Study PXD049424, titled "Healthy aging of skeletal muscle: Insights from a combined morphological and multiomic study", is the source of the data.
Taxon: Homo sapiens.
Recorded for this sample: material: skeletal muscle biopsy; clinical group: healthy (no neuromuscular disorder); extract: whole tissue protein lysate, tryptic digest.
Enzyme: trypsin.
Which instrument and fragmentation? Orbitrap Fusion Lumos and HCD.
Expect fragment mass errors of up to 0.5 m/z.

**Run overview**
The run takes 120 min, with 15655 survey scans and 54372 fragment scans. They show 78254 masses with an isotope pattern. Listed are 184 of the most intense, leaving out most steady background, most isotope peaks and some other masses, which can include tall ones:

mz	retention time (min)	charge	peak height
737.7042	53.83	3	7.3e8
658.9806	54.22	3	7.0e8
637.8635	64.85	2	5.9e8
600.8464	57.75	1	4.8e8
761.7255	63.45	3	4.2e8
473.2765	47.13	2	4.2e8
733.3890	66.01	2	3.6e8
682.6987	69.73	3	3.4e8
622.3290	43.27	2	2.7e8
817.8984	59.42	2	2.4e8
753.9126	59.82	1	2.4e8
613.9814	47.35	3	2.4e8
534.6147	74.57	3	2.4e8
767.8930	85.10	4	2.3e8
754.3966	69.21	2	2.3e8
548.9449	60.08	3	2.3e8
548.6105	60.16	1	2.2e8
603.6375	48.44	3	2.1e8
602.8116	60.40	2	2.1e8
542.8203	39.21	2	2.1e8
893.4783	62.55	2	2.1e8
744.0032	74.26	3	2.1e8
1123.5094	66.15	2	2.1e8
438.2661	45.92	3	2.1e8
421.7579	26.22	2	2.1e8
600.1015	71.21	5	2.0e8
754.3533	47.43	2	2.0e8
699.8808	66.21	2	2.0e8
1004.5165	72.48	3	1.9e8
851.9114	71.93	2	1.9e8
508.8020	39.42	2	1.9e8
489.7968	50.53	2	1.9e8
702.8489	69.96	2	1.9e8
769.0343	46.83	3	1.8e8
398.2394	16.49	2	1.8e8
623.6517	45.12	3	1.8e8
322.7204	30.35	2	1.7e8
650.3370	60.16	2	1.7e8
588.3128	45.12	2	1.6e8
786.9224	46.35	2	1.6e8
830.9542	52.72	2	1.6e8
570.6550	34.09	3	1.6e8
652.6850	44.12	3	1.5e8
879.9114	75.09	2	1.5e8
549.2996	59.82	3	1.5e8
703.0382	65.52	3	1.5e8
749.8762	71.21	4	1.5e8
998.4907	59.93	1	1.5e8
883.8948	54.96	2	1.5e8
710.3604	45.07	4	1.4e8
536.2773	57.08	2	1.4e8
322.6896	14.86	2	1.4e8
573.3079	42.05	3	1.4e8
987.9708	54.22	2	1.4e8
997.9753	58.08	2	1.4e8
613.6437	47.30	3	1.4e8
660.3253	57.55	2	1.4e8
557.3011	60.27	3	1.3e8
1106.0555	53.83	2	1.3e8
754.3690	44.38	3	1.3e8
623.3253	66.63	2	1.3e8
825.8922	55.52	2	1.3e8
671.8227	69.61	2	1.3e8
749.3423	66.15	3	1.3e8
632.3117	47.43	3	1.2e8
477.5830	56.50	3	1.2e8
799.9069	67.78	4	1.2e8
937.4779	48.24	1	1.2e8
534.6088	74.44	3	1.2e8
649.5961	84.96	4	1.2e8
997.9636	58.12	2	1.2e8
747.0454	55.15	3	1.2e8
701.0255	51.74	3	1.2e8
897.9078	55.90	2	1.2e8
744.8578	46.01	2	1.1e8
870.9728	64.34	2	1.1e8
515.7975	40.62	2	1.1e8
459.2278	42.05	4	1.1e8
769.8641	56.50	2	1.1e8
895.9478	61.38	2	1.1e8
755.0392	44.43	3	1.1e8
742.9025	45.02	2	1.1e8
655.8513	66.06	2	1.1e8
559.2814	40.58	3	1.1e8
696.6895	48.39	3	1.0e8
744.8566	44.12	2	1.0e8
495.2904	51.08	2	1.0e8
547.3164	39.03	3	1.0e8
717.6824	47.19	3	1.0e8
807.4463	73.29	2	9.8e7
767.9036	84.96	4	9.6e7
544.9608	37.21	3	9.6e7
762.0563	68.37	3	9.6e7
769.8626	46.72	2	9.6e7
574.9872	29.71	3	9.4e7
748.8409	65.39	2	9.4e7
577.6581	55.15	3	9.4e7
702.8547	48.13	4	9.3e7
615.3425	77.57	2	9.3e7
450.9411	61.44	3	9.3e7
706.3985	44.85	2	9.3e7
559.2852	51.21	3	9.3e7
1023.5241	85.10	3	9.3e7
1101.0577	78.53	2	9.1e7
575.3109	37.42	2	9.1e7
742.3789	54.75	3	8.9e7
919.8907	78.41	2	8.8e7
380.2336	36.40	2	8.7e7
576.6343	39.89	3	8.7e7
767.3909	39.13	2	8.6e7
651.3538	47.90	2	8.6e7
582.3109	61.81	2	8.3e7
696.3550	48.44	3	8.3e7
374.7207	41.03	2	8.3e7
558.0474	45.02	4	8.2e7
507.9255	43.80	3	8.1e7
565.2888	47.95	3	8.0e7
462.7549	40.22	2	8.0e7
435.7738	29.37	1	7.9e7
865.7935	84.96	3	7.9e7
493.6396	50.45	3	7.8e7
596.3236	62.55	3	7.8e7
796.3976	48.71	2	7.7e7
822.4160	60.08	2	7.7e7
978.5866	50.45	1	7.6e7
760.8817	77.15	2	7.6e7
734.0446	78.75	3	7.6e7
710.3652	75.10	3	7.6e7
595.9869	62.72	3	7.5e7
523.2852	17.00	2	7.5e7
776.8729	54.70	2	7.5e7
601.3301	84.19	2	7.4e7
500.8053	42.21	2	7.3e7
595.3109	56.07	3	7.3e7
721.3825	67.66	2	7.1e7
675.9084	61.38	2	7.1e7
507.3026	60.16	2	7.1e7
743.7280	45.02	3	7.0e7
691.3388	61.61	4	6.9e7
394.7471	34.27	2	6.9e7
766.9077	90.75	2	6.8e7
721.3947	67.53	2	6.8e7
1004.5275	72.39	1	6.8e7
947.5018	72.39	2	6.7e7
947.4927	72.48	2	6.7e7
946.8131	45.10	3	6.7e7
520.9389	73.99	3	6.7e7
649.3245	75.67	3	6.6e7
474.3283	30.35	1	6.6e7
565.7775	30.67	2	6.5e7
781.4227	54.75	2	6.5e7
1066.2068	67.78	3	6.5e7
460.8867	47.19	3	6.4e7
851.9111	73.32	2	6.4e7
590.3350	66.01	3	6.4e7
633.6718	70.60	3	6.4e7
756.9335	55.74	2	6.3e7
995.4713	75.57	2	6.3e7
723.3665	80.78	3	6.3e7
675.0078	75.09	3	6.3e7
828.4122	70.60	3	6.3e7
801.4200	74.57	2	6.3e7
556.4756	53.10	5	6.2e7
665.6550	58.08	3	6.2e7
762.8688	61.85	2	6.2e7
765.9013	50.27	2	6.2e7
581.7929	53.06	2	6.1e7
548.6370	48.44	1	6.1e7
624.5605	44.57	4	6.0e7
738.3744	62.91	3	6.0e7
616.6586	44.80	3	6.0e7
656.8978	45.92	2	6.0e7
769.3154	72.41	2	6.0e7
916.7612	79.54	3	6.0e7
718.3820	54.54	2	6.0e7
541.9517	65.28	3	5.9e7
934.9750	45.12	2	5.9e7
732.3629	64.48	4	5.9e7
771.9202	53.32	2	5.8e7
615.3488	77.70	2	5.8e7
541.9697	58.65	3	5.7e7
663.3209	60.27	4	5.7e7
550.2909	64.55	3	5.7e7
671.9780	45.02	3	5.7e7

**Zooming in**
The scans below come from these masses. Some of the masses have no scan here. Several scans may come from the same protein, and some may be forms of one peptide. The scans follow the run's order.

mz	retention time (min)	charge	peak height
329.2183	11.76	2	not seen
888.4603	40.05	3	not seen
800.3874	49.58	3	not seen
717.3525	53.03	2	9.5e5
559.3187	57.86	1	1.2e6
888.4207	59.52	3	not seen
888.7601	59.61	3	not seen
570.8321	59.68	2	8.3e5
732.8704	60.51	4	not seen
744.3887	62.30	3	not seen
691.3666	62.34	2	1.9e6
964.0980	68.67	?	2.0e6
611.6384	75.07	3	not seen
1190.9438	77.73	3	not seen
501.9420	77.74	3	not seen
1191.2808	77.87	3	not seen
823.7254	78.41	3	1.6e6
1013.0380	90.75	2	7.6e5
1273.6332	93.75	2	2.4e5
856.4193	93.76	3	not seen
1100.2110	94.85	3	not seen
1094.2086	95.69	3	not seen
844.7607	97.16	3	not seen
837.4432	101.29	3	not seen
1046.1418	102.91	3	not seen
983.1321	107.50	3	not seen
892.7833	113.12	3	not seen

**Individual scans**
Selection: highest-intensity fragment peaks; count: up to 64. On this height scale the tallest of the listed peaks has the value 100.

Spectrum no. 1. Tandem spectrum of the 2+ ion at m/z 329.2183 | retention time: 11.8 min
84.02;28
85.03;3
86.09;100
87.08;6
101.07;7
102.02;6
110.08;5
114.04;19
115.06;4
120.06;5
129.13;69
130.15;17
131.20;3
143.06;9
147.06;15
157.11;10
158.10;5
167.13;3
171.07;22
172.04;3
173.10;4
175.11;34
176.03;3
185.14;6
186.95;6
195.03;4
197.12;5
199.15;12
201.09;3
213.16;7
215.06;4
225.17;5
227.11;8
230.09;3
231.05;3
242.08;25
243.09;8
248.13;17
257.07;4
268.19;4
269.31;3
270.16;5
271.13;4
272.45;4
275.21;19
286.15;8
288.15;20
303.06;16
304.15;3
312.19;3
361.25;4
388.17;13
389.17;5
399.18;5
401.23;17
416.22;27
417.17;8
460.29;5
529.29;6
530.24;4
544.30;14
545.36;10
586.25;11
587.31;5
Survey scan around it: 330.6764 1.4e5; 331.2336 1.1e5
Best candidate: IGALGVK - 70%
Peaks accounted for: 129.13 (y1-18) | 143.06 (a2) | 147.06 (y1) | 171.07 (b2) | 242.08 (b3) | 286.15 (y3-17) | 303.06 (y3) | 399.18 (y4-17) | 416.22 (y4) | 417.17 (y4 13C) | 544.30 (y6)

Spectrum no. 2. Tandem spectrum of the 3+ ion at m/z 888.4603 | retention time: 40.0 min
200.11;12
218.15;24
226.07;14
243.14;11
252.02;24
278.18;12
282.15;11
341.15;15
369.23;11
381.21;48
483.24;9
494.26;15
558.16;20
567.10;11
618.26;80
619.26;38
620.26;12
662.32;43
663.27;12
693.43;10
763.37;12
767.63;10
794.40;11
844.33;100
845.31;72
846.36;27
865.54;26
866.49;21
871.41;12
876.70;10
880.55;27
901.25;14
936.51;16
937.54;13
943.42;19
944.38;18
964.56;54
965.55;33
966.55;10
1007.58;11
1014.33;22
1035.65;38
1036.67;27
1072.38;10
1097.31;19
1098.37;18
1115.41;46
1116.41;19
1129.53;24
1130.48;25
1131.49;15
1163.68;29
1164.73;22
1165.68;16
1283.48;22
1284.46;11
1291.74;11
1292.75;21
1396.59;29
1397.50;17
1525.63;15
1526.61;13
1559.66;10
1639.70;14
Best candidate: VLRPQVTAVAQQNQGEVPEPQDMK with an M+1 precursor - 85%
Peaks accounted for: 278.18 (y2) | 369.23 (b3) | 483.24 (b9^2) | 618.26 (y5) | 619.26 (y5 13C) | 693.43 (b6) | 767.63 (b14^2) | 794.40 (b7) | 844.33 (y7) | 865.54 (b8) | 943.42 (y8) | 964.56 (b9) | 965.55 (b9 13C) | 1007.58 (a10) | 1035.65 (b10) | 1036.67 (b10 13C) | 1072.38 (y9) | 1129.53 (y10) | 1163.68 (b11) | 1164.73 (b11 13C) | 1291.74 (b12)

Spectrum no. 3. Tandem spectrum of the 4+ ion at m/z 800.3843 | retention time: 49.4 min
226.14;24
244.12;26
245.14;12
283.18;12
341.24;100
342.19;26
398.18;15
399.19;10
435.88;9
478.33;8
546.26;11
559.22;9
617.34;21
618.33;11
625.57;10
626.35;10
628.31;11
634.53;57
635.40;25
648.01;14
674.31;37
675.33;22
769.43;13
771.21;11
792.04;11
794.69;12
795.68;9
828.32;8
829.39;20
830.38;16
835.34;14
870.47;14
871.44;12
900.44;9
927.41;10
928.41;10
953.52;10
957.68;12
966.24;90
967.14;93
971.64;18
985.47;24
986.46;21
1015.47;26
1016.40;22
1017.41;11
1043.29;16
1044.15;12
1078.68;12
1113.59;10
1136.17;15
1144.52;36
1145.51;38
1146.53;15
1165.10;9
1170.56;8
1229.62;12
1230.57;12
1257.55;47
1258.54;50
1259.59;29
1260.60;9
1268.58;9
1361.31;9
Best candidate: FRLEAPDADELPKGEFDPGQ[Deamidated]DTYQHPPK - 60%; else FRLEAPDADELPKGEFDPGQDTYQHPPK with an M+1 precursor - 15%
Peaks accounted for (first sequence): 226.14 (y2-18) | 244.12 (y2) | 341.24 (y3) | 435.88 (y7^2) | 478.33 (y4) | 546.26 (b4) | 617.34 (b5) | 618.33 (b5 13C) | 769.43 (y6) | 829.39 (b7) | 870.47 (y7) | 900.44 (b8) | 966.24 (b17^2) | 971.64 (y17^2) | 985.47 (y8) | 1015.47 (b9) | 1016.40 (b9 13C) | 1043.29 (b19^2) | 1144.52 (b10) | 1165.10 (b21^2) | 1229.62 (a11) | 1257.55 (b11) | 1268.58 (y11) | 1361.31 (b24^2)

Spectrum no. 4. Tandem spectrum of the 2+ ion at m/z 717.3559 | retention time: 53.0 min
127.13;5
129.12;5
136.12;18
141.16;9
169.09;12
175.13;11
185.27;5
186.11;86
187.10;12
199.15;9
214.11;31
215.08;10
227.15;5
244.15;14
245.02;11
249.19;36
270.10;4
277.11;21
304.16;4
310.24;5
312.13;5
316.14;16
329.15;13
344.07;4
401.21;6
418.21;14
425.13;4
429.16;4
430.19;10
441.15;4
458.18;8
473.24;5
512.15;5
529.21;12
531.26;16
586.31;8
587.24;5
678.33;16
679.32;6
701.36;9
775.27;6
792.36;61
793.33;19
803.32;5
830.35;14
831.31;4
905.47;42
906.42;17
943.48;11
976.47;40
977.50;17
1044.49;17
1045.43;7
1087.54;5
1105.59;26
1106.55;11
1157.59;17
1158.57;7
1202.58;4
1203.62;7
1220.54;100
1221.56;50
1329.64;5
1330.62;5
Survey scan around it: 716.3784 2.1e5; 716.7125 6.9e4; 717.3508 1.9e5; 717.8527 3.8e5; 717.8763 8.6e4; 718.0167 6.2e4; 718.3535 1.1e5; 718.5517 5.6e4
Best candidate: NVDEAINFINER - 99%
Peaks accounted for: 175.13 (y1) | 186.11 (a2) | 214.11 (b2) | 304.16 (y2) | 312.13 (b3-17) | 329.15 (b3) | 401.21 (y3-17) | 418.21 (y3) | 430.19 (a4) | 441.15 (b4-17) | 458.18 (b4) | 512.15 (b5-17) | 529.21 (b5) | 531.26 (y4) | 678.33 (y5) | 679.32 (y5 13C) | 775.27 (y6-17) | 792.36 (y6) | 793.33 (y6 13C) | 905.47 (y7) | 906.42 (y7 13C) | 976.47 (y8) | 977.50 (y8 13C) | 1087.54 (y9-18) | 1105.59 (y9) | 1106.55 (y9 13C) | 1202.58 (y10-18) | 1203.62 (y10-17) | 1220.54 (y10) | 1221.56 (y10 13C)

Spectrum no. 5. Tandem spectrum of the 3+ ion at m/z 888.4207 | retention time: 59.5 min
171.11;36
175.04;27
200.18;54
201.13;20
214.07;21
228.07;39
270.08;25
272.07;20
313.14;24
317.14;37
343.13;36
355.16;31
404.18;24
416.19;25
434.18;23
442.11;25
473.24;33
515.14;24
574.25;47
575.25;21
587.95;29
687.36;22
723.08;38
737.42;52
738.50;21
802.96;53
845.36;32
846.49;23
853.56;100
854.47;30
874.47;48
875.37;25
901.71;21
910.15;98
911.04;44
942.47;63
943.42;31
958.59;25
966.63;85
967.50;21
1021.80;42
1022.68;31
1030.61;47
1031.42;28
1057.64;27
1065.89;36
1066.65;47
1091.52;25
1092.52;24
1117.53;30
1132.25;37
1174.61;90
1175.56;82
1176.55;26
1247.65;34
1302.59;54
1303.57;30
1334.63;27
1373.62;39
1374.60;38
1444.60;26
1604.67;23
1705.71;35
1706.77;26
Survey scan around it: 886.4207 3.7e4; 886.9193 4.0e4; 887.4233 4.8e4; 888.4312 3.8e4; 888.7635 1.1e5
Best candidate: AVGSSMAQLLTC[Carbamidomethyl]AAQGNEHYTGVAAR - 90%
Peaks accounted for: 171.11 (b2) | 175.04 (y1) | 200.18 (a3) | 228.07 (b3) | 317.14 (y3) | 416.19 (y4) | 473.24 (y5) | 515.14 (b6-18) | 574.25 (y6) | 575.25 (y6 13C) | 587.95 (y11^2) | 687.36 (y13^2 or y19^3) | 723.08 (y14^2) | 737.42 (y7) | 738.50 (y7 13C) | 802.96 (y15^2) | 845.36 (b9) | 853.56 (y16^2) | 874.47 (y8) | 875.37 (y8 13C) | 910.15 (y17^2) | 958.59 (b10) | 966.63 (y18^2) | 1030.61 (y19^2) | 1065.89 (y20^2) | 1117.53 (y10) | 1174.61 (y11) | 1175.56 (y11 13C) | 1302.59 (y12) | 1303.57 (y12 13C) | 1373.62 (y13) | 1374.60 (y13 13C) | 1444.60 (y14) | 1604.67 (y15) | 1705.71 (y16) | 1706.77 (y16 13C)

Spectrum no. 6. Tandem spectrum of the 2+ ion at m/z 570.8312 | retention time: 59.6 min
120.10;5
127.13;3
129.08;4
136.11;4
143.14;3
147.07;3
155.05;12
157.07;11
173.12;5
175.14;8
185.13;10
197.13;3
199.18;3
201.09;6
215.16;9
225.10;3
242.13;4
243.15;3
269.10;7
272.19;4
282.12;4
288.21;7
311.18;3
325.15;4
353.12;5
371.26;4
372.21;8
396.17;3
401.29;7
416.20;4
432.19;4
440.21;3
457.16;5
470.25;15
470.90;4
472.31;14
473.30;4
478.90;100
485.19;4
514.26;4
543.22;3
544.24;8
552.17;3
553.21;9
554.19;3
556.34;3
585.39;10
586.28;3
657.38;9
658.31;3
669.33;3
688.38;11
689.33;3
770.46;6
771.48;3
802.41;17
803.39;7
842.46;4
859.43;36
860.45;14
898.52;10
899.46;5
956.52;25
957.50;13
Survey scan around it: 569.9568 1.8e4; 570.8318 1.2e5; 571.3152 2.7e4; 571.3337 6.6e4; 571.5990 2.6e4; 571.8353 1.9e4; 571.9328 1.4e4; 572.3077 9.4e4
Best candidate: LAPGNCLAILR - 99%
Peaks accounted for: 157.07 (a2 or y1-18) | 175.14 (y1) | 185.13 (b2) | 282.12 (b3) | 288.21 (y2) | 311.18 (a4) | 401.29 (y3) | 472.31 (y4) | 473.30 (y4 13C) | 478.90 (y9^2) | 514.26 (y10^2) | 556.34 (b6) | 585.39 (y5) | 586.28 (y5 13C) | 669.33 (b7) | 688.38 (y6) | 689.33 (y6 13C) | 802.41 (y7) | 803.39 (y7 13C) | 842.46 (y8-17) | 859.43 (y8) | 860.45 (y8 13C) | 956.52 (y9) | 957.50 (y9 13C)

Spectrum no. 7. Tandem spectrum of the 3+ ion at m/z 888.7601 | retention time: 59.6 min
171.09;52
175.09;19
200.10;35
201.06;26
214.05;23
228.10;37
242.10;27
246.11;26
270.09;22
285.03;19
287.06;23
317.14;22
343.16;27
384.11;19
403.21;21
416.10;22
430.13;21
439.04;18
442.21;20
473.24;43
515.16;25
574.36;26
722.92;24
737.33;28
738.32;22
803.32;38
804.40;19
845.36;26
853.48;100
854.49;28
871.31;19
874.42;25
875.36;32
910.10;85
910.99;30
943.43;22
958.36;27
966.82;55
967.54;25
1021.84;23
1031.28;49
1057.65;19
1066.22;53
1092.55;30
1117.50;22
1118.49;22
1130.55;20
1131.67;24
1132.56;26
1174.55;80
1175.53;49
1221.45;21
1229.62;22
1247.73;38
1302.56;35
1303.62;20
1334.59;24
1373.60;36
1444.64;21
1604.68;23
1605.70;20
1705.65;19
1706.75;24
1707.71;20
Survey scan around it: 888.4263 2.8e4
Best candidate: AVGSSMAQLLTC[Carbamidomethyl]AAQGNEHYTGVAAR with an M+1 precursor - 75%; else AVGSSMAQ[Deamidated]LLTC[Carbamidomethyl]AAQGNEHYTGVAAR - 5%
Peaks accounted for (first sequence): 171.09 (b2) | 175.09 (y1) | 200.10 (a3) | 228.10 (b3) | 246.11 (y2) | 317.14 (y3) | 384.11 (b5-18) | 416.10 (y4) | 473.24 (y5) | 515.16 (b6-18) | 574.36 (y6) | 722.92 (y14^2) | 737.33 (y7) | 803.32 (y15^2) | 845.36 (b9) | 853.48 (y16^2) | 874.42 (y8) | 910.10 (y17^2) | 958.36 (b10) | 966.82 (y18^2) | 1066.22 (y20^2) | 1117.50 (y10) | 1131.67 (y21^2) | 1174.55 (y11) | 1175.53 (y11 13C) | 1302.56 (y12) | 1303.62 (y12 13C) | 1373.60 (y13) | 1444.64 (y14) | 1604.68 (y15) | 1605.70 (y15 13C) | 1705.65 (y16) | 1706.75 (y16 13C)

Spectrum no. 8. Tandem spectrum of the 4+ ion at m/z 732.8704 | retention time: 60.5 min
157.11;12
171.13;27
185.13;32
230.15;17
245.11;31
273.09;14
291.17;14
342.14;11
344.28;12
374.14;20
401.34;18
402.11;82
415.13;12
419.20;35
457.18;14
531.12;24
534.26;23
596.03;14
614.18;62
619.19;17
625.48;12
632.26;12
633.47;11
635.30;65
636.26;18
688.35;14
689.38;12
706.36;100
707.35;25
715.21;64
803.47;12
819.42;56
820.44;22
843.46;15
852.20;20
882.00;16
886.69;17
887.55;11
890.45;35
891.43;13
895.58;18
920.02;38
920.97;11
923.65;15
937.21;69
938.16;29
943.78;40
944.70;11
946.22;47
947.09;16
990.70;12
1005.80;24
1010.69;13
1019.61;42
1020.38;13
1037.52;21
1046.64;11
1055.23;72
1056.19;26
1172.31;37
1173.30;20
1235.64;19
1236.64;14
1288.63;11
Best candidate: VANDNAPEHALRPGFLSTFALATDQGSK with an M+1 precursor - 75%; else VANDN[Deamidated]APEHALRPGFLSTFALATDQGSK - 5%; else VAN[Deamidated]DNAPEHALRPGFLSTFALATDQGSK - 5%
Peaks accounted for (first sequence): 171.13 (b2) | 291.17 (y3) | 419.20 (y4) | 534.26 (y5) | 635.30 (y6) | 636.26 (y6 13C) | 688.35 (y7-18) | 706.36 (y7) | 707.35 (y7 13C) | 819.42 (y8) | 852.20 (b16^2) | 882.00 (y25^3) | 886.69 (b17-18^2) | 890.45 (y9) | 891.43 (y9 13C) | 895.58 (b17^2) | 920.02 (y26^3) | 937.21 (b18-18^2) | 943.78 (y27^3) | 946.22 (b18^2) | 990.70 (y19^2) | 1010.69 (b19-18^2) | 1019.61 (b19^2) | 1037.52 (y10) | 1055.23 (b20^2) | 1172.31 (y22^2) | 1288.63 (b12)

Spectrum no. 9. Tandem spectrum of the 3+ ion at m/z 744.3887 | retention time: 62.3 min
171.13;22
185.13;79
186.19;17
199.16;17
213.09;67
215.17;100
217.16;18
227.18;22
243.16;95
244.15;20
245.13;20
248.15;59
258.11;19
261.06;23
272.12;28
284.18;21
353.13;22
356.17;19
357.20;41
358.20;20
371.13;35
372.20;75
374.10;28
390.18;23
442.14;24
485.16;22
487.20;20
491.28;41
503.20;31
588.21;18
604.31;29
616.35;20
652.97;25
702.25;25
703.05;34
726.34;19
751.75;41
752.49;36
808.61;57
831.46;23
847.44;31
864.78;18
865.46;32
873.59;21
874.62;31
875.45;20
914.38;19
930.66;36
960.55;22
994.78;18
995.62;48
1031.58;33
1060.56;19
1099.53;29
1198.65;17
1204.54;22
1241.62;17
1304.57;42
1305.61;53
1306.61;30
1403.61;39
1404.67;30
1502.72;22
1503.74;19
Best candidate: LEEMLIVVDENDKVIGADTK - 99%
Peaks accounted for: 215.17 (a2) | 243.16 (b2) | 248.15 (y2) | 372.20 (b3) | 485.16 (b4-18) | 491.28 (y5) | 503.20 (b4) | 604.31 (y6) | 616.35 (b5) | 652.97 (y12^2) | 702.25 (y13^2) | 751.75 (y14^2) | 808.61 (y15^2) | 831.46 (y8) | 865.46 (y16^2) | 930.66 (y17^2) | 1060.56 (y10) | 1304.57 (y12) | 1403.61 (y13) | 1404.67 (y13 13C) | 1502.72 (y14) | 1503.74 (y14 13C)

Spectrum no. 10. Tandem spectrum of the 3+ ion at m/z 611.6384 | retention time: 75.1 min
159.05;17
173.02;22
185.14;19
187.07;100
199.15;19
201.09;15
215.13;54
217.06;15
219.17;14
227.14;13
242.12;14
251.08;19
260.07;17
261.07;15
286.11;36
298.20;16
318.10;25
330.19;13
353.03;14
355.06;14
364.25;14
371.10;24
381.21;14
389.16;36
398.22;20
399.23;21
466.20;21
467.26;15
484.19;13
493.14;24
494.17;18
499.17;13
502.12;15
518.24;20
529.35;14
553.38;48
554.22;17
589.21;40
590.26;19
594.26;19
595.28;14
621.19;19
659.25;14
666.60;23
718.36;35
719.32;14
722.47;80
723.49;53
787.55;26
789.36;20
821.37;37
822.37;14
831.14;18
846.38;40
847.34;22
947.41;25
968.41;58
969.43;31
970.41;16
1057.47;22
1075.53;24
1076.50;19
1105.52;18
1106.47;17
Best candidate: DGSELILHFVTQCNTR - 99%
Peaks accounted for: 173.02 (b2) | 260.07 (b3) | 371.10 (b4-18) | 389.16 (b4) | 484.19 (b5-18) | 493.14 (y4) | 502.12 (b5) | 553.38 (y9^2) | 621.19 (y5) | 666.60 (y11^2) | 722.47 (b13^2) | 787.55 (y13^2) | 821.37 (y7) | 822.37 (y7 13C) | 831.14 (y14^2) | 968.41 (y8) | 969.43 (y8 13C) | 1105.52 (y9)

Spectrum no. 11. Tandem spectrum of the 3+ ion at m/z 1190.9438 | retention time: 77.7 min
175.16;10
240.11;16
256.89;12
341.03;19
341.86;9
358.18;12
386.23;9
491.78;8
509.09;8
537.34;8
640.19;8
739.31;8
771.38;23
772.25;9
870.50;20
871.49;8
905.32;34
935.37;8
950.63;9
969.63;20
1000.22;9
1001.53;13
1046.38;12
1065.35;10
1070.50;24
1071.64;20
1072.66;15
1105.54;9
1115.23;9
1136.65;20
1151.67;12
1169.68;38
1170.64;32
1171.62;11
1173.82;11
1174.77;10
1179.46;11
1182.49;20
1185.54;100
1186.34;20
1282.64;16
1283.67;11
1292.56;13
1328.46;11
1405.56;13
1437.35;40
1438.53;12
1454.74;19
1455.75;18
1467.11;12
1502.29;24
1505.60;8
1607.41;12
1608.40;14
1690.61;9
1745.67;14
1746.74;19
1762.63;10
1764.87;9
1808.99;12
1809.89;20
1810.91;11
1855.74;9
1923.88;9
Best candidate: QQTPDKPSPNMFYIDPEKGDIVTVVSPALLDR - 90%
Peaks accounted for: 175.16 (y1) | 240.11 (b2-17) | 358.18 (b3) | 386.23 (y7^2 or y3-17) | 771.38 (y7) | 772.25 (y7 13C) | 870.50 (y8) | 871.49 (y8 13C) | 905.32 (y17^2) | 969.63 (y9) | 1001.53 (y27^3) | 1070.50 (y10) | 1071.64 (y10 13C) | 1105.54 (y30^3) | 1151.67 (y11-18) | 1169.68 (y11) | 1170.64 (y11 13C) | 1282.64 (y12) | 1283.67 (y12 13C) | 1292.56 (b23-18^2) | 1437.35 (y26^2) | 1454.74 (y14) | 1455.75 (y14 13C) | 1607.41 (y29^2) | 1745.67 (b15-17) | 1762.63 (b15) | 1808.99 (y17) | 1923.88 (y18)

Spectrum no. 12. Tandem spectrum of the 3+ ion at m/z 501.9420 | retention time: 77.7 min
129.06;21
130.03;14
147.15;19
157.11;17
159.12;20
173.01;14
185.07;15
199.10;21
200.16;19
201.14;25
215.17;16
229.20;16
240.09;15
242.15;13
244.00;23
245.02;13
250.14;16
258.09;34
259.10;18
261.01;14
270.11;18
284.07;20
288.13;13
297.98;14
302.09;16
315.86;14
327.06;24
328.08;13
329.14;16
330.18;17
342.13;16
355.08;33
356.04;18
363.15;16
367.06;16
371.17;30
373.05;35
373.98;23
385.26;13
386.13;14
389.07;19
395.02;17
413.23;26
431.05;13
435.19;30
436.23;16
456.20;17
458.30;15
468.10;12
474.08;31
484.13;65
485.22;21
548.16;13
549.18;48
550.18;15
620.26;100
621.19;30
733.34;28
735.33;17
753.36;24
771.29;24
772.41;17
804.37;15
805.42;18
Best candidate: EKDILTAIAADLCK - 99%
Peaks accounted for: 129.06 (y1-18) | 147.15 (y1) | 250.14 (y2) | 258.09 (b2) | 355.08 (b3-18) | 363.15 (y3) | 367.06 (y7^2) | 373.05 (b3) | 386.13 (b7^2) | 549.18 (y5) | 550.18 (y5 13C) | 620.26 (y6) | 621.19 (y6 13C) | 733.34 (y7) | 753.36 (b7-18) | 771.29 (b7) | 804.37 (y8)

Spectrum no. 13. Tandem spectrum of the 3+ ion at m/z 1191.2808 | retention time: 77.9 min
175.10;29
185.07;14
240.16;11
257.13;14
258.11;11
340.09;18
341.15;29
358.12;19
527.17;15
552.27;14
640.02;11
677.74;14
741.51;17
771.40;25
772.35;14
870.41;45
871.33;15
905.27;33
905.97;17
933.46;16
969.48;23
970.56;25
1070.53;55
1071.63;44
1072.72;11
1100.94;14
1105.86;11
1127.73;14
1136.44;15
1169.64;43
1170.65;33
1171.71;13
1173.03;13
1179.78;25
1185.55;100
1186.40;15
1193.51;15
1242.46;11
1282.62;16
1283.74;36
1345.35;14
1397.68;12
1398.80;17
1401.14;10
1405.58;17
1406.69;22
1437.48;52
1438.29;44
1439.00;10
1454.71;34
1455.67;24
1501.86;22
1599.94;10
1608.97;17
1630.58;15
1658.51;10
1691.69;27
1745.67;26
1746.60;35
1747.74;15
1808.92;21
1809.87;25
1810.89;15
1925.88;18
Best candidate: QQTPDKPSPNMFYIDPEKGDIVTVVSPALLDR with an M+1 precursor - 75%; else QQTPDKPSPN[Deamidated]MFYIDPEKGDIVTVVSPALLDR - 10%
Either deamidation, or the instrument picked a heavier isotope.
Peaks accounted for (first sequence): 175.10 (y1) | 257.13 (b2) | 340.09 (b3-18) | 358.12 (b3) | 771.40 (y7) | 772.35 (y7 13C) | 870.41 (y8) | 871.33 (y8 13C) | 905.27 (y17^2) | 969.48 (y9) | 1070.53 (y10) | 1071.63 (y10 13C) | 1100.94 (y20^2) | 1105.86 (y30^3) | 1136.44 (b20-17^2 or b20-18^2) | 1169.64 (y11) | 1170.65 (y11 13C) | 1282.62 (y12) | 1345.35 (y24^2) | 1397.68 (y13) | 1401.14 (b25^2) | 1437.48 (y26^2) | 1454.71 (y14) | 1455.67 (y14 13C) | 1745.67 (b15-17) | 1808.92 (y17) | 1809.87 (y17 13C)

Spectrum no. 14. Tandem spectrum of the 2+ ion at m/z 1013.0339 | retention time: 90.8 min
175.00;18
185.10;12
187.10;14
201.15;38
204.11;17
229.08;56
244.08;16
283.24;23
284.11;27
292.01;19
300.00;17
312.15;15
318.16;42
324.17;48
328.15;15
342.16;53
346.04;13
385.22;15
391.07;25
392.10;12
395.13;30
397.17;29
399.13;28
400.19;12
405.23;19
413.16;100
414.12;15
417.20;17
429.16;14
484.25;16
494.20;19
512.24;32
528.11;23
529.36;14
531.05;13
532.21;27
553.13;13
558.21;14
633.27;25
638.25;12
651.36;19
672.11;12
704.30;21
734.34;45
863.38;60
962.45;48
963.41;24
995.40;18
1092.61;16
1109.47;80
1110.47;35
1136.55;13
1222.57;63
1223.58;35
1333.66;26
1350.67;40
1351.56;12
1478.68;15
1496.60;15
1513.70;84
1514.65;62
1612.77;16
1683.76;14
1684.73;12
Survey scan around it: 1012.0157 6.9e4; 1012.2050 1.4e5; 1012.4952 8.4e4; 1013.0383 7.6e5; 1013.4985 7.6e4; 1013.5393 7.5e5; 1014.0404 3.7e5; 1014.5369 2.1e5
Best candidate: EVIAVYQLFVETTDVNGK - 99%
Peaks accounted for: 187.10 (y2-17) | 201.15 (a2) | 204.11 (y2) | 229.08 (b2) | 318.16 (y3) | 324.17 (b3-18) | 342.16 (b3) | 385.22 (a4) | 395.13 (b4-18) | 399.13 (y4-18) | 413.16 (b4) | 414.12 (b4 13C) | 417.20 (y4) | 484.25 (a5) | 494.20 (b5-18) | 512.24 (b5) | 532.21 (y5) | 633.27 (y6) | 734.34 (y7) | 863.38 (y8) | 962.45 (y9) | 963.41 (y9 13C) | 1109.47 (y10) | 1110.47 (y10 13C) | 1222.57 (y11) | 1223.58 (y11 13C) | 1333.66 (y12-17) | 1350.67 (y12) | 1351.56 (y12 13C) | 1496.60 (y13-17) | 1513.70 (y13) | 1514.65 (y13 13C) | 1612.77 (y14) | 1683.76 (y15) | 1684.73 (y15 13C)

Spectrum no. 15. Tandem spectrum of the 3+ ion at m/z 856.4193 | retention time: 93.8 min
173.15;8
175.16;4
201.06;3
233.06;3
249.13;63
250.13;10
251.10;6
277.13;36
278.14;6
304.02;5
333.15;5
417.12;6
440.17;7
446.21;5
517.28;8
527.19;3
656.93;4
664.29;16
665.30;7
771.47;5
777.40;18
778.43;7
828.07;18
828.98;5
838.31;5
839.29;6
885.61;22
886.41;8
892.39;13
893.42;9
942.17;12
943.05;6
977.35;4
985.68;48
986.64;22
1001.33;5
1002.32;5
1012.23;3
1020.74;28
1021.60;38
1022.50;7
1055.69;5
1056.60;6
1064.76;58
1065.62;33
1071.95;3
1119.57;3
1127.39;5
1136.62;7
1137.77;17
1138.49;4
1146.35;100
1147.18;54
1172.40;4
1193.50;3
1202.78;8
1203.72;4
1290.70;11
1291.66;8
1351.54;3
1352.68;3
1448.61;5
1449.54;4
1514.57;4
Best candidate: YLYSASIDLNDGNVQDIFALASR with a sodium ion in place of a proton (+21.982 Da); the site is not settled - 90%
Peaks accounted for: 175.16 (y1) | 249.13 (a2) | 277.13 (b2) | 333.15 (y3) | 440.17 (b3) | 446.21 (y4) | 517.28 (y5) | 527.19 (b4) | 664.29 (y6) | 665.30 (y6 13C) | 771.47 (y14^2) | 777.40 (y7) | 778.43 (y7 13C) | 828.07 (y15^2) | 838.31 (b15^2) | 885.61 (y16^2) | 892.39 (y8) | 893.42 (y8 13C) | 942.17 (y17^2) | 985.68 (y18^2) | 1020.74 (y19^2 or y9) | 1064.76 (y20^2) | 1119.57 (y10) | 1137.77 (y21-17^2) | 1146.35 (y21^2) | 1202.78 (y22^2) | 1290.70 (y12) | 1291.66 (y12 13C) | 1448.61 (b13) | 1449.54 (b13 13C)

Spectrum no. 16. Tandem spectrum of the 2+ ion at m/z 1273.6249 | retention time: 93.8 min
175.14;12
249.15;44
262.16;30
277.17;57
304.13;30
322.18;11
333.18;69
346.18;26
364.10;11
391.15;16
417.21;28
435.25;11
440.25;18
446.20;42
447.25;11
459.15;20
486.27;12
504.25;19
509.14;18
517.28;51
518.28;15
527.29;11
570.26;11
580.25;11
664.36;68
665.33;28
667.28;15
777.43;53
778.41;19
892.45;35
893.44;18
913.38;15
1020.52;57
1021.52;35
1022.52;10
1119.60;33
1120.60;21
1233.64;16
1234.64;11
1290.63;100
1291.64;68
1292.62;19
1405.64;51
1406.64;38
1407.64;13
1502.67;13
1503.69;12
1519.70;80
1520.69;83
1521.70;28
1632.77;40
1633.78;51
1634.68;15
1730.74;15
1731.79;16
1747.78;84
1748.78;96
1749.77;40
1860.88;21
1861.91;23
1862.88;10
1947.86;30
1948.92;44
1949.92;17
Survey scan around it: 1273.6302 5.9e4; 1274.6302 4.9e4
Relative to scan 15, this peptide measures about 21.00 Da lighter. Shared peaks include scan 15's y3, y4, y5, y6, y7, y8, y10 and y12.
Best candidate: YLYSASIDLN[Deamidated]DGNVQDIFALASR - 50%; else YLYSASIDLNDGN[Deamidated]VQDIFALASR - 25%; else YLYSASIDLNDGNVQ[Deamidated]DIFALASR - 20%
The doubt is over which residue is modified.
Peaks accounted for (first sequence): 175.14 (y1) | 249.15 (a2) | 262.16 (y2) | 277.17 (b2) | 333.18 (y3) | 440.25 (b3) | 446.20 (y4) | 447.25 (y4 13C) | 509.14 (b4-18) | 517.28 (y5) | 518.28 (y5 13C) | 527.29 (b4) | 570.26 (a5) | 580.25 (b5-18) | 664.36 (y6) | 665.33 (y6 13C) | 667.28 (b6-18) | 777.43 (y7) | 778.41 (y7 13C) | 892.45 (y8) | 893.44 (y8 13C) | 913.38 (b8) | 1020.52 (y9) | 1021.52 (y9 13C) | 1119.60 (y10) | 1120.60 (y10 13C) | 1233.64 (y11) | 1234.64 (y11 13C) | 1290.63 (y12) | 1291.64 (y12 13C) | 1405.64 (y13) | 1406.64 (y13 13C) | 1502.67 (y14-18) | 1520.69 (y14) | 1521.70 (y14 13C) | 1633.78 (y15) | 1634.68 (y15 13C) | 1730.74 (y16-18) | 1748.78 (y16) | 1749.77 (y16 13C) | 1861.91 (y17) | 1862.88 (y17 13C) | 1948.92 (y18) | 1949.92 (y18 13C)

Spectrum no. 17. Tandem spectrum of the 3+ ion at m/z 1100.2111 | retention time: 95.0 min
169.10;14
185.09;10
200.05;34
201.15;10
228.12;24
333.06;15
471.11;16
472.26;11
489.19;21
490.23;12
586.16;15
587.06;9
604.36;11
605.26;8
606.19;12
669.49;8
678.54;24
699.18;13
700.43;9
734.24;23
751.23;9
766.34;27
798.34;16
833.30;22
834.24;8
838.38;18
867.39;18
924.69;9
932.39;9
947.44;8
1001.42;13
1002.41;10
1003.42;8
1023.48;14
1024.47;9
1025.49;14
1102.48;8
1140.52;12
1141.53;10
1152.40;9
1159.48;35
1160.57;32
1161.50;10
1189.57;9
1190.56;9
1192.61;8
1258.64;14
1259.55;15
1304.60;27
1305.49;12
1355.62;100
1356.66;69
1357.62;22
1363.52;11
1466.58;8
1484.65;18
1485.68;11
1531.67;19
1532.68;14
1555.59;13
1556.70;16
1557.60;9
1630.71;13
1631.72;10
Best candidate: NINEDIVKVDFEDVIAEPVGTYSFDGVWK - 99%
Peaks accounted for: 200.05 (a2) | 228.12 (b2) | 333.06 (y2) | 471.11 (b4) | 489.19 (y4) | 586.16 (b5) | 604.36 (y5) | 678.54 (y12^2) | 699.18 (b6) | 751.23 (y6) | 766.34 (b13^2) | 798.34 (b7) | 838.38 (y7) | 867.39 (y23^3) | 1001.42 (y8) | 1002.41 (y8 13C) | 1025.49 (b9) | 1102.48 (y9) | 1140.52 (b10) | 1141.53 (b10 13C) | 1159.48 (y10) | 1160.57 (y10 13C) | 1258.64 (y11) | 1355.62 (y12) | 1356.66 (y12 13C) | 1466.58 (y13-18) | 1484.65 (y13) | 1485.68 (y13 13C) | 1531.67 (b13) | 1532.68 (b13 13C) | 1555.59 (y14) | 1556.70 (y14 13C) | 1630.71 (b14) | 1631.72 (b14 13C)

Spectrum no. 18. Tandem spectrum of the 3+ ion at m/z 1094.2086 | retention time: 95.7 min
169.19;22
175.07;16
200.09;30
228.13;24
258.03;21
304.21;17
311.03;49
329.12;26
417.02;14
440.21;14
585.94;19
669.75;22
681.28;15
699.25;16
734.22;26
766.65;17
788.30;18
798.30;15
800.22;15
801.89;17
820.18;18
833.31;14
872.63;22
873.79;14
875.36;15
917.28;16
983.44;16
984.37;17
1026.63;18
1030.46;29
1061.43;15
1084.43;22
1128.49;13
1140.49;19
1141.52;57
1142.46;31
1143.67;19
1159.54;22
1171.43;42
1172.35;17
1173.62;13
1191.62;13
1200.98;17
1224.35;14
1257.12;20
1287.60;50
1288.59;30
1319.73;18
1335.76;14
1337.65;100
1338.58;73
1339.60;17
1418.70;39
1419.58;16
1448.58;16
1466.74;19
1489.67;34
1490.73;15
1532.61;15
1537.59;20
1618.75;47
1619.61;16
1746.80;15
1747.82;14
Relative to scan 17, this peptide measures about 18.01 Da lighter. Recurring here: scan 17's b2, b6, b7, b10 and b13^2. Moved by the same mass: that scan's y8 to 983.44, y9 to 1084.43, y10 to 1141.52, y12 to 1337.65, y13 to 1466.74.
Best candidate: NINEDIVKVDFEDVIAEPVGTYSFD[Dehydrated]GVWK - 55%; else NINEDIVKVDFEDVIAEPVGTYS[Dehydrated]FDGVWK - 30%
The doubt is over which residue is modified.
Peaks accounted for (first sequence): 200.09 (a2) | 228.13 (b2) | 681.28 (b6-18) | 699.25 (b6) | 766.65 (b13^2) | 798.30 (b7) | 872.63 (b15^2) | 875.36 (y16^2) | 983.44 (y8) | 1084.43 (y9) | 1128.49 (y20^2) | 1140.49 (b10) | 1141.52 (y10) | 1142.46 (y10 13C) | 1287.60 (b11) | 1288.59 (b11 13C) | 1319.73 (y12-18) | 1337.65 (y12) | 1338.58 (y12 13C) | 1448.58 (y13-18) | 1466.74 (y13) | 1537.59 (y14)

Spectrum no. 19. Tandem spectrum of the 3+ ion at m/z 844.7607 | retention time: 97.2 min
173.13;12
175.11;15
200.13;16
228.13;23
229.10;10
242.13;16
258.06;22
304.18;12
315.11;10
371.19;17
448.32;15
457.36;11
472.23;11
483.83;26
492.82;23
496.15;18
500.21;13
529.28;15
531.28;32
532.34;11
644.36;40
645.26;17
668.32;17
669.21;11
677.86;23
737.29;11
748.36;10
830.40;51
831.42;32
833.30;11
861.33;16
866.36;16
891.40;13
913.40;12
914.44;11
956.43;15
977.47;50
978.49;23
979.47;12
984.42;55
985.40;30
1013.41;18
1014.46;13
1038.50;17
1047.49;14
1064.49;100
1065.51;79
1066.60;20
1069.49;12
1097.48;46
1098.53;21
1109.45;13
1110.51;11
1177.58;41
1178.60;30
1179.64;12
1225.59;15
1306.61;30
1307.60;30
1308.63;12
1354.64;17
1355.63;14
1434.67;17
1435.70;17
Best candidate: LDRDPASGTALQEISFWLNLER with an M+1 precursor - 60%; else LDRDPASGTALQ[Deamidated]EISFWLNLER - 10%; else LDRDPASGTALQEISFWLN[Deamidated]LER - 5%
Peaks accounted for (first sequence): 175.11 (y1) | 304.18 (y2) | 457.36 (b9^2) | 472.23 (a4) | 492.82 (b10^2) | 500.21 (b4) | 531.28 (y4) | 532.34 (y4 13C) | 644.36 (y5) | 645.26 (y5 13C) | 668.32 (b6) | 677.86 (b13^2) | 737.29 (b7-18) | 830.40 (y6) | 831.42 (y6 13C) | 913.40 (b9) | 956.43 (a10) | 977.47 (y7) | 978.49 (y7 13C) | 984.42 (b10) | 985.40 (b10 13C) | 1047.49 (y8-17) | 1064.49 (y8) | 1065.51 (y8 13C) | 1097.48 (b11) | 1098.53 (b11 13C) | 1177.58 (y9) | 1178.60 (y9 13C) | 1225.59 (b12) | 1306.61 (y10) | 1307.60 (y10 13C) | 1354.64 (b13) | 1355.63 (b13 13C) | 1434.67 (y11) | 1435.70 (y11 13C)

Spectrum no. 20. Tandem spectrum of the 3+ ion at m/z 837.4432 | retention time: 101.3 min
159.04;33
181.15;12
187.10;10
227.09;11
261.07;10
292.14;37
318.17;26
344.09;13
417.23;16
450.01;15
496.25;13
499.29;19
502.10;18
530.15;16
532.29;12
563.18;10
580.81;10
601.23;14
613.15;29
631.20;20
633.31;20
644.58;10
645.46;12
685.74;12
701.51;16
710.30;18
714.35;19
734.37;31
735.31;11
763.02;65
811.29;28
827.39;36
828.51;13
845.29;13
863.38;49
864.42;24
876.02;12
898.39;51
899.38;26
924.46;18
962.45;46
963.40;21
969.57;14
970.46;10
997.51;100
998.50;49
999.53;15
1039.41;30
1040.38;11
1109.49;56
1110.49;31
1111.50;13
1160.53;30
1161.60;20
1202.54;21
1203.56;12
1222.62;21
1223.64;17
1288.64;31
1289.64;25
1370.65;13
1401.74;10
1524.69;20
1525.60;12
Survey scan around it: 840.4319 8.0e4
Against scan 14, this peptide measures about 485.25 Da heavier. The peaks in common include that scan's y4, y5, y6, y7, y8, y9, y10 and y11. Shifted by that mass: scan 14's b2 to 714.35 (b6 here), b3 to 827.39 (b7 here), b4 to 898.39 (b8 here), b5 to 997.51 (b9 here).
Best candidate: TLDREVIAVYQLFVETTDVNGK - 99%
Peaks accounted for: 187.10 (a2 or y2-17) | 318.17 (y3) | 417.23 (y4) | 450.01 (b8^2) | 499.29 (b9^2) | 532.29 (y5) | 580.81 (b10^2) | 633.31 (y6) | 701.51 (b12^2) | 714.35 (b6) | 734.37 (y7) | 735.31 (y7 13C) | 827.39 (b7) | 828.51 (b7 13C) | 845.29 (y8-18) | 863.38 (y8) | 864.42 (y8 13C) | 898.39 (b8) | 899.38 (b8 13C) | 962.45 (y9) | 963.40 (y9 13C) | 969.57 (a9) | 997.51 (b9) | 998.50 (b9 13C) | 1109.49 (y10) | 1110.49 (y10 13C) | 1160.53 (b10) | 1161.60 (b10 13C) | 1222.62 (y11) | 1223.64 (y11 13C) | 1288.64 (b11) | 1289.64 (b11 13C) | 1401.74 (b12)

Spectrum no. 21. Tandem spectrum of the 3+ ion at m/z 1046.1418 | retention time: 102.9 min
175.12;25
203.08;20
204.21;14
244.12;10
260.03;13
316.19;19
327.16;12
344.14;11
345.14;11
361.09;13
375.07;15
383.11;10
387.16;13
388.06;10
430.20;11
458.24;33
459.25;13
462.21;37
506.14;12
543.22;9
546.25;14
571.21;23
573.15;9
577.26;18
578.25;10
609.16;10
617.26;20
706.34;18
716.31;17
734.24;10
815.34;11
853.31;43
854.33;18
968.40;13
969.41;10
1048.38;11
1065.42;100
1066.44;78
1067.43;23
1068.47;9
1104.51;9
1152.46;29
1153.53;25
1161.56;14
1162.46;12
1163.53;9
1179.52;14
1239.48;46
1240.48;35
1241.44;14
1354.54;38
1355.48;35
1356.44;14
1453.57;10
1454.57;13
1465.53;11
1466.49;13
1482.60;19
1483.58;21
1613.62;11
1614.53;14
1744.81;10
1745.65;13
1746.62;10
Best candidate: AMLAAIYNTTELVMMQDSSPDFEDTWR with an M+1 precursor - 80%; else AMLAAIYNTTELVMMQ[Deamidated]DSSPDFEDTWR - 10%
Either deamidation, or the instrument picked a heavier isotope.
Peaks accounted for (first sequence): 175.12 (y1) | 203.08 (b2) | 316.19 (b3) | 344.14 (y2-17) | 361.09 (y2) | 387.16 (b4) | 430.20 (a5) | 458.24 (b5) | 459.25 (b5 13C) | 462.21 (y3) | 571.21 (b6) | 577.26 (y4) | 706.34 (y5) | 716.31 (b7-18) | 734.24 (b7) | 853.31 (y6) | 854.33 (y6 13C) | 968.40 (y7) | 969.41 (y7 13C) | 1048.38 (y8-17) | 1065.42 (y8) | 1066.44 (y8 13C) | 1152.46 (y9) | 1153.53 (y9 13C) | 1161.56 (b11-18) | 1162.46 (b11-18 13C) | 1179.52 (b11) | 1239.48 (y10) | 1240.48 (y10 13C) | 1354.54 (y11) | 1355.48 (y11 13C) | 1465.53 (y12-17) | 1482.60 (y12) | 1483.58 (y12 13C) | 1613.62 (y13) | 1744.81 (y14) | 1745.65 (y14 13C)

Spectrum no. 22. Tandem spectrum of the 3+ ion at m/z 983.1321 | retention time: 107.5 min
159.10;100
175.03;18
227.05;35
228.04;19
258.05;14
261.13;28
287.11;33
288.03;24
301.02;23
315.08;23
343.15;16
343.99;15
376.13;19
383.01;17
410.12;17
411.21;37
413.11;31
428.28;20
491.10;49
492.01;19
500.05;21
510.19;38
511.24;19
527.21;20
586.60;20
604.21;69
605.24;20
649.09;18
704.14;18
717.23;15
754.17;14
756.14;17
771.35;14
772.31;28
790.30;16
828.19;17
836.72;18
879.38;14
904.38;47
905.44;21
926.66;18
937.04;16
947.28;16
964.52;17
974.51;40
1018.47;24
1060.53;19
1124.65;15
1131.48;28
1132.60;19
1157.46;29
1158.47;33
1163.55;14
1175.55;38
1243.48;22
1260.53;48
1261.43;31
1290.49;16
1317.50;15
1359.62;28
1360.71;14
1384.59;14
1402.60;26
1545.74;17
Best candidate: QWIVFDGDVDPEWVENLNSVLDDNK with an M+1 precursor - 90%
Peaks accounted for: 159.10 (immonium W) | 261.13 (y2) | 287.11 (a2) | 315.08 (b2) | 376.13 (y3) | 410.12 (b3-18) | 411.21 (b3-17) | 428.28 (b3) | 491.10 (y4) | 492.01 (y4 13C) | 510.19 (b4-17) | 527.21 (b4) | 604.21 (y5) | 605.24 (y5 13C) | 771.35 (b6-18) | 772.31 (b6-17 or y7-18) | 790.30 (y7) | 904.38 (y8) | 905.44 (y8 13C) | 1060.53 (b9) | 1131.48 (y10) | 1132.60 (y10 13C) | 1157.46 (b10-18) | 1158.47 (b10-17) | 1175.55 (b10) | 1243.48 (y11-17) | 1260.53 (y11) | 1261.43 (y11 13C) | 1359.62 (y12) | 1360.71 (y12 13C) | 1384.59 (b12-17) | 1545.74 (y13)

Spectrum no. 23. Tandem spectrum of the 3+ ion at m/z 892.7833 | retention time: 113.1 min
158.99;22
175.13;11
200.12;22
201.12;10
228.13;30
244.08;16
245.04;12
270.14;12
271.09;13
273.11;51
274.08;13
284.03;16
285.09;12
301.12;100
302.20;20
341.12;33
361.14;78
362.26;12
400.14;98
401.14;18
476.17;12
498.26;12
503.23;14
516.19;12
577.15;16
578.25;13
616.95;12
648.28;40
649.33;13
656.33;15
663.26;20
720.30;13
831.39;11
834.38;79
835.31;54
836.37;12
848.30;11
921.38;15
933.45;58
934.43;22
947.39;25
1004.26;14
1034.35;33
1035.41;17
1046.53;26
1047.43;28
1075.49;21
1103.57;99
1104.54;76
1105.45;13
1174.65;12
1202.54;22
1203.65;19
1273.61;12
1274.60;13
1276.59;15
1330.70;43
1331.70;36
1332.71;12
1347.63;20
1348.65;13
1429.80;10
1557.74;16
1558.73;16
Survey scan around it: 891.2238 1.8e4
Best candidate: NWVPTAYTWGAVGAVGLVWATDWR - 99%
Peaks accounted for: 158.99 (immonium W) | 175.13 (y1) | 273.11 (a2) | 284.03 (b2-17) | 301.12 (b2) | 361.14 (y2) | 362.26 (y2 13C) | 400.14 (b3) | 401.14 (b3 13C) | 476.17 (y3) | 577.15 (y4) | 648.28 (y5) | 649.33 (y5 13C) | 834.38 (y6) | 835.31 (y6 13C) | 933.45 (y7 or b8) | 1046.53 (y8) | 1103.57 (y9) | 1104.54 (y9 13C) | 1202.54 (y10) | 1203.65 (y10 13C) | 1273.61 (y11) | 1330.70 (y12) | 1331.70 (y12 13C) | 1429.80 (y13) | 1557.74 (y15) | 1558.73 (y15 13C)

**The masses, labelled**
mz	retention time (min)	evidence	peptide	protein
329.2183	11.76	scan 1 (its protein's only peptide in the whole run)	IGALGVK (uncertain)	KIAA1755, if the peptide is right (rests on one peptide)
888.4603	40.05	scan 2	VLRPQVTAVAQQNQGEVPEPQDMK with an M+1 precursor	DYNC1H1
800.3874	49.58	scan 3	FRLEAPDADELPKGEFDPGQ[Deamidated]DTYQHPPK (uncertain)	ACO2, if the peptide is right
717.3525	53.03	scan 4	NVDEAINFINER	ALDH3A2
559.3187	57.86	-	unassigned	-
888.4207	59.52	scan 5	AVGSSMAQLLTC[Carbamidomethyl]AAQGNEHYTGVAAR	TLN2
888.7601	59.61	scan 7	AVGSSMAQLLTC[Carbamidomethyl]AAQGNEHYTGVAAR with an M+1 precursor (modification uncertain)	TLN2
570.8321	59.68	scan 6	LAPGNCLAILR	KLHL41
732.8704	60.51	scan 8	VANDNAPEHALRPGFLSTFALATDQGSK with an M+1 precursor (modification uncertain)	LAMTOR3
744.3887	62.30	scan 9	LEEMLIVVDENDKVIGADTK	IDI2
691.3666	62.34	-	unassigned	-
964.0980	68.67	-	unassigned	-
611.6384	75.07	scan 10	DGSELILHFVTQCNTR	COQ9
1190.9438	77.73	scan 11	QQTPDKPSPNMFYIDPEKGDIVTVVSPALLDR	CDH13
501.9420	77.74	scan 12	EKDILTAIAADLCK	ALDH3A2
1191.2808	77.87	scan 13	QQTPDKPSPNMFYIDPEKGDIVTVVSPALLDR with an M+1 precursor (uncertain)	CDH13, if the peptide is right
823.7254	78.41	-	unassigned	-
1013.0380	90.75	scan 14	EVIAVYQLFVETTDVNGK	CDH13
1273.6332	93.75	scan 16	YLYSASIDLN[Deamidated]DGNVQDIFALASR (site uncertain)	KLHL41
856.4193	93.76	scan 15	YLYSASIDLNDGNVQDIFALASR + a sodium ion in place of a proton (+21.982 Da) (site open)	KLHL41
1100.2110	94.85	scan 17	NINEDIVKVDFEDVIAEPVGTYSFDGVWK	CAV3
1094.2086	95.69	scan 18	NINEDIVKVDFEDVIAEPVGTYSFD[Dehydrated]GVWK (site uncertain)	CAV3
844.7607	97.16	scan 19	LDRDPASGTALQEISFWLNLER with an M+1 precursor (uncertain)	DYNC1H1, if the peptide is right
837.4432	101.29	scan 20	TLDREVIAVYQLFVETTDVNGK	CDH13
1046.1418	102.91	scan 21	AMLAAIYNTTELVMMQDSSPDFEDTWR with an M+1 precursor (uncertain)	COQ9
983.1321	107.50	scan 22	QWIVFDGDVDPEWVENLNSVLDDNK with an M+1 precursor	DYNC1H1
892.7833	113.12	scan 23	NWVPTAYTWGAVGAVGLVWATDWR	UQCR11

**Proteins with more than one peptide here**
- Scans 2 and 22: 2 peptides of Cytoplasmic dynein 1 heavy chain 1 (DYNC1H1, Q14204). These scans cover residues 483-506 and 2299-2323 of its 4646 residues. Scan 19 may belong here too.
- Scans 4 and 12: 2 peptides of Aldehyde dehydrogenase family 3 member A2 (ALDH3A2, P51648). These scans cover residues 38-51 and 344-355 of its 485 residues.
- Scans 6, 15 and 16: 2 peptides of Kelch-like protein 41 (KLHL41, O60662). These scans cover residues 90-112 and 130-140 of its 606 residues.
- Scans 10 and 21: 2 peptides of Ubiquinone biosynthesis protein COQ9, mitochondrial (COQ9, O75208). These scans cover residues 141-156 and 245-271 of its 318 residues.
- Scans 11, 14 and 20: 3 peptides of Cadherin-13 (CDH13, P55290). These scans cover residues 202-223 and 288-319 of its 713 residues. Scan 13 may belong here too.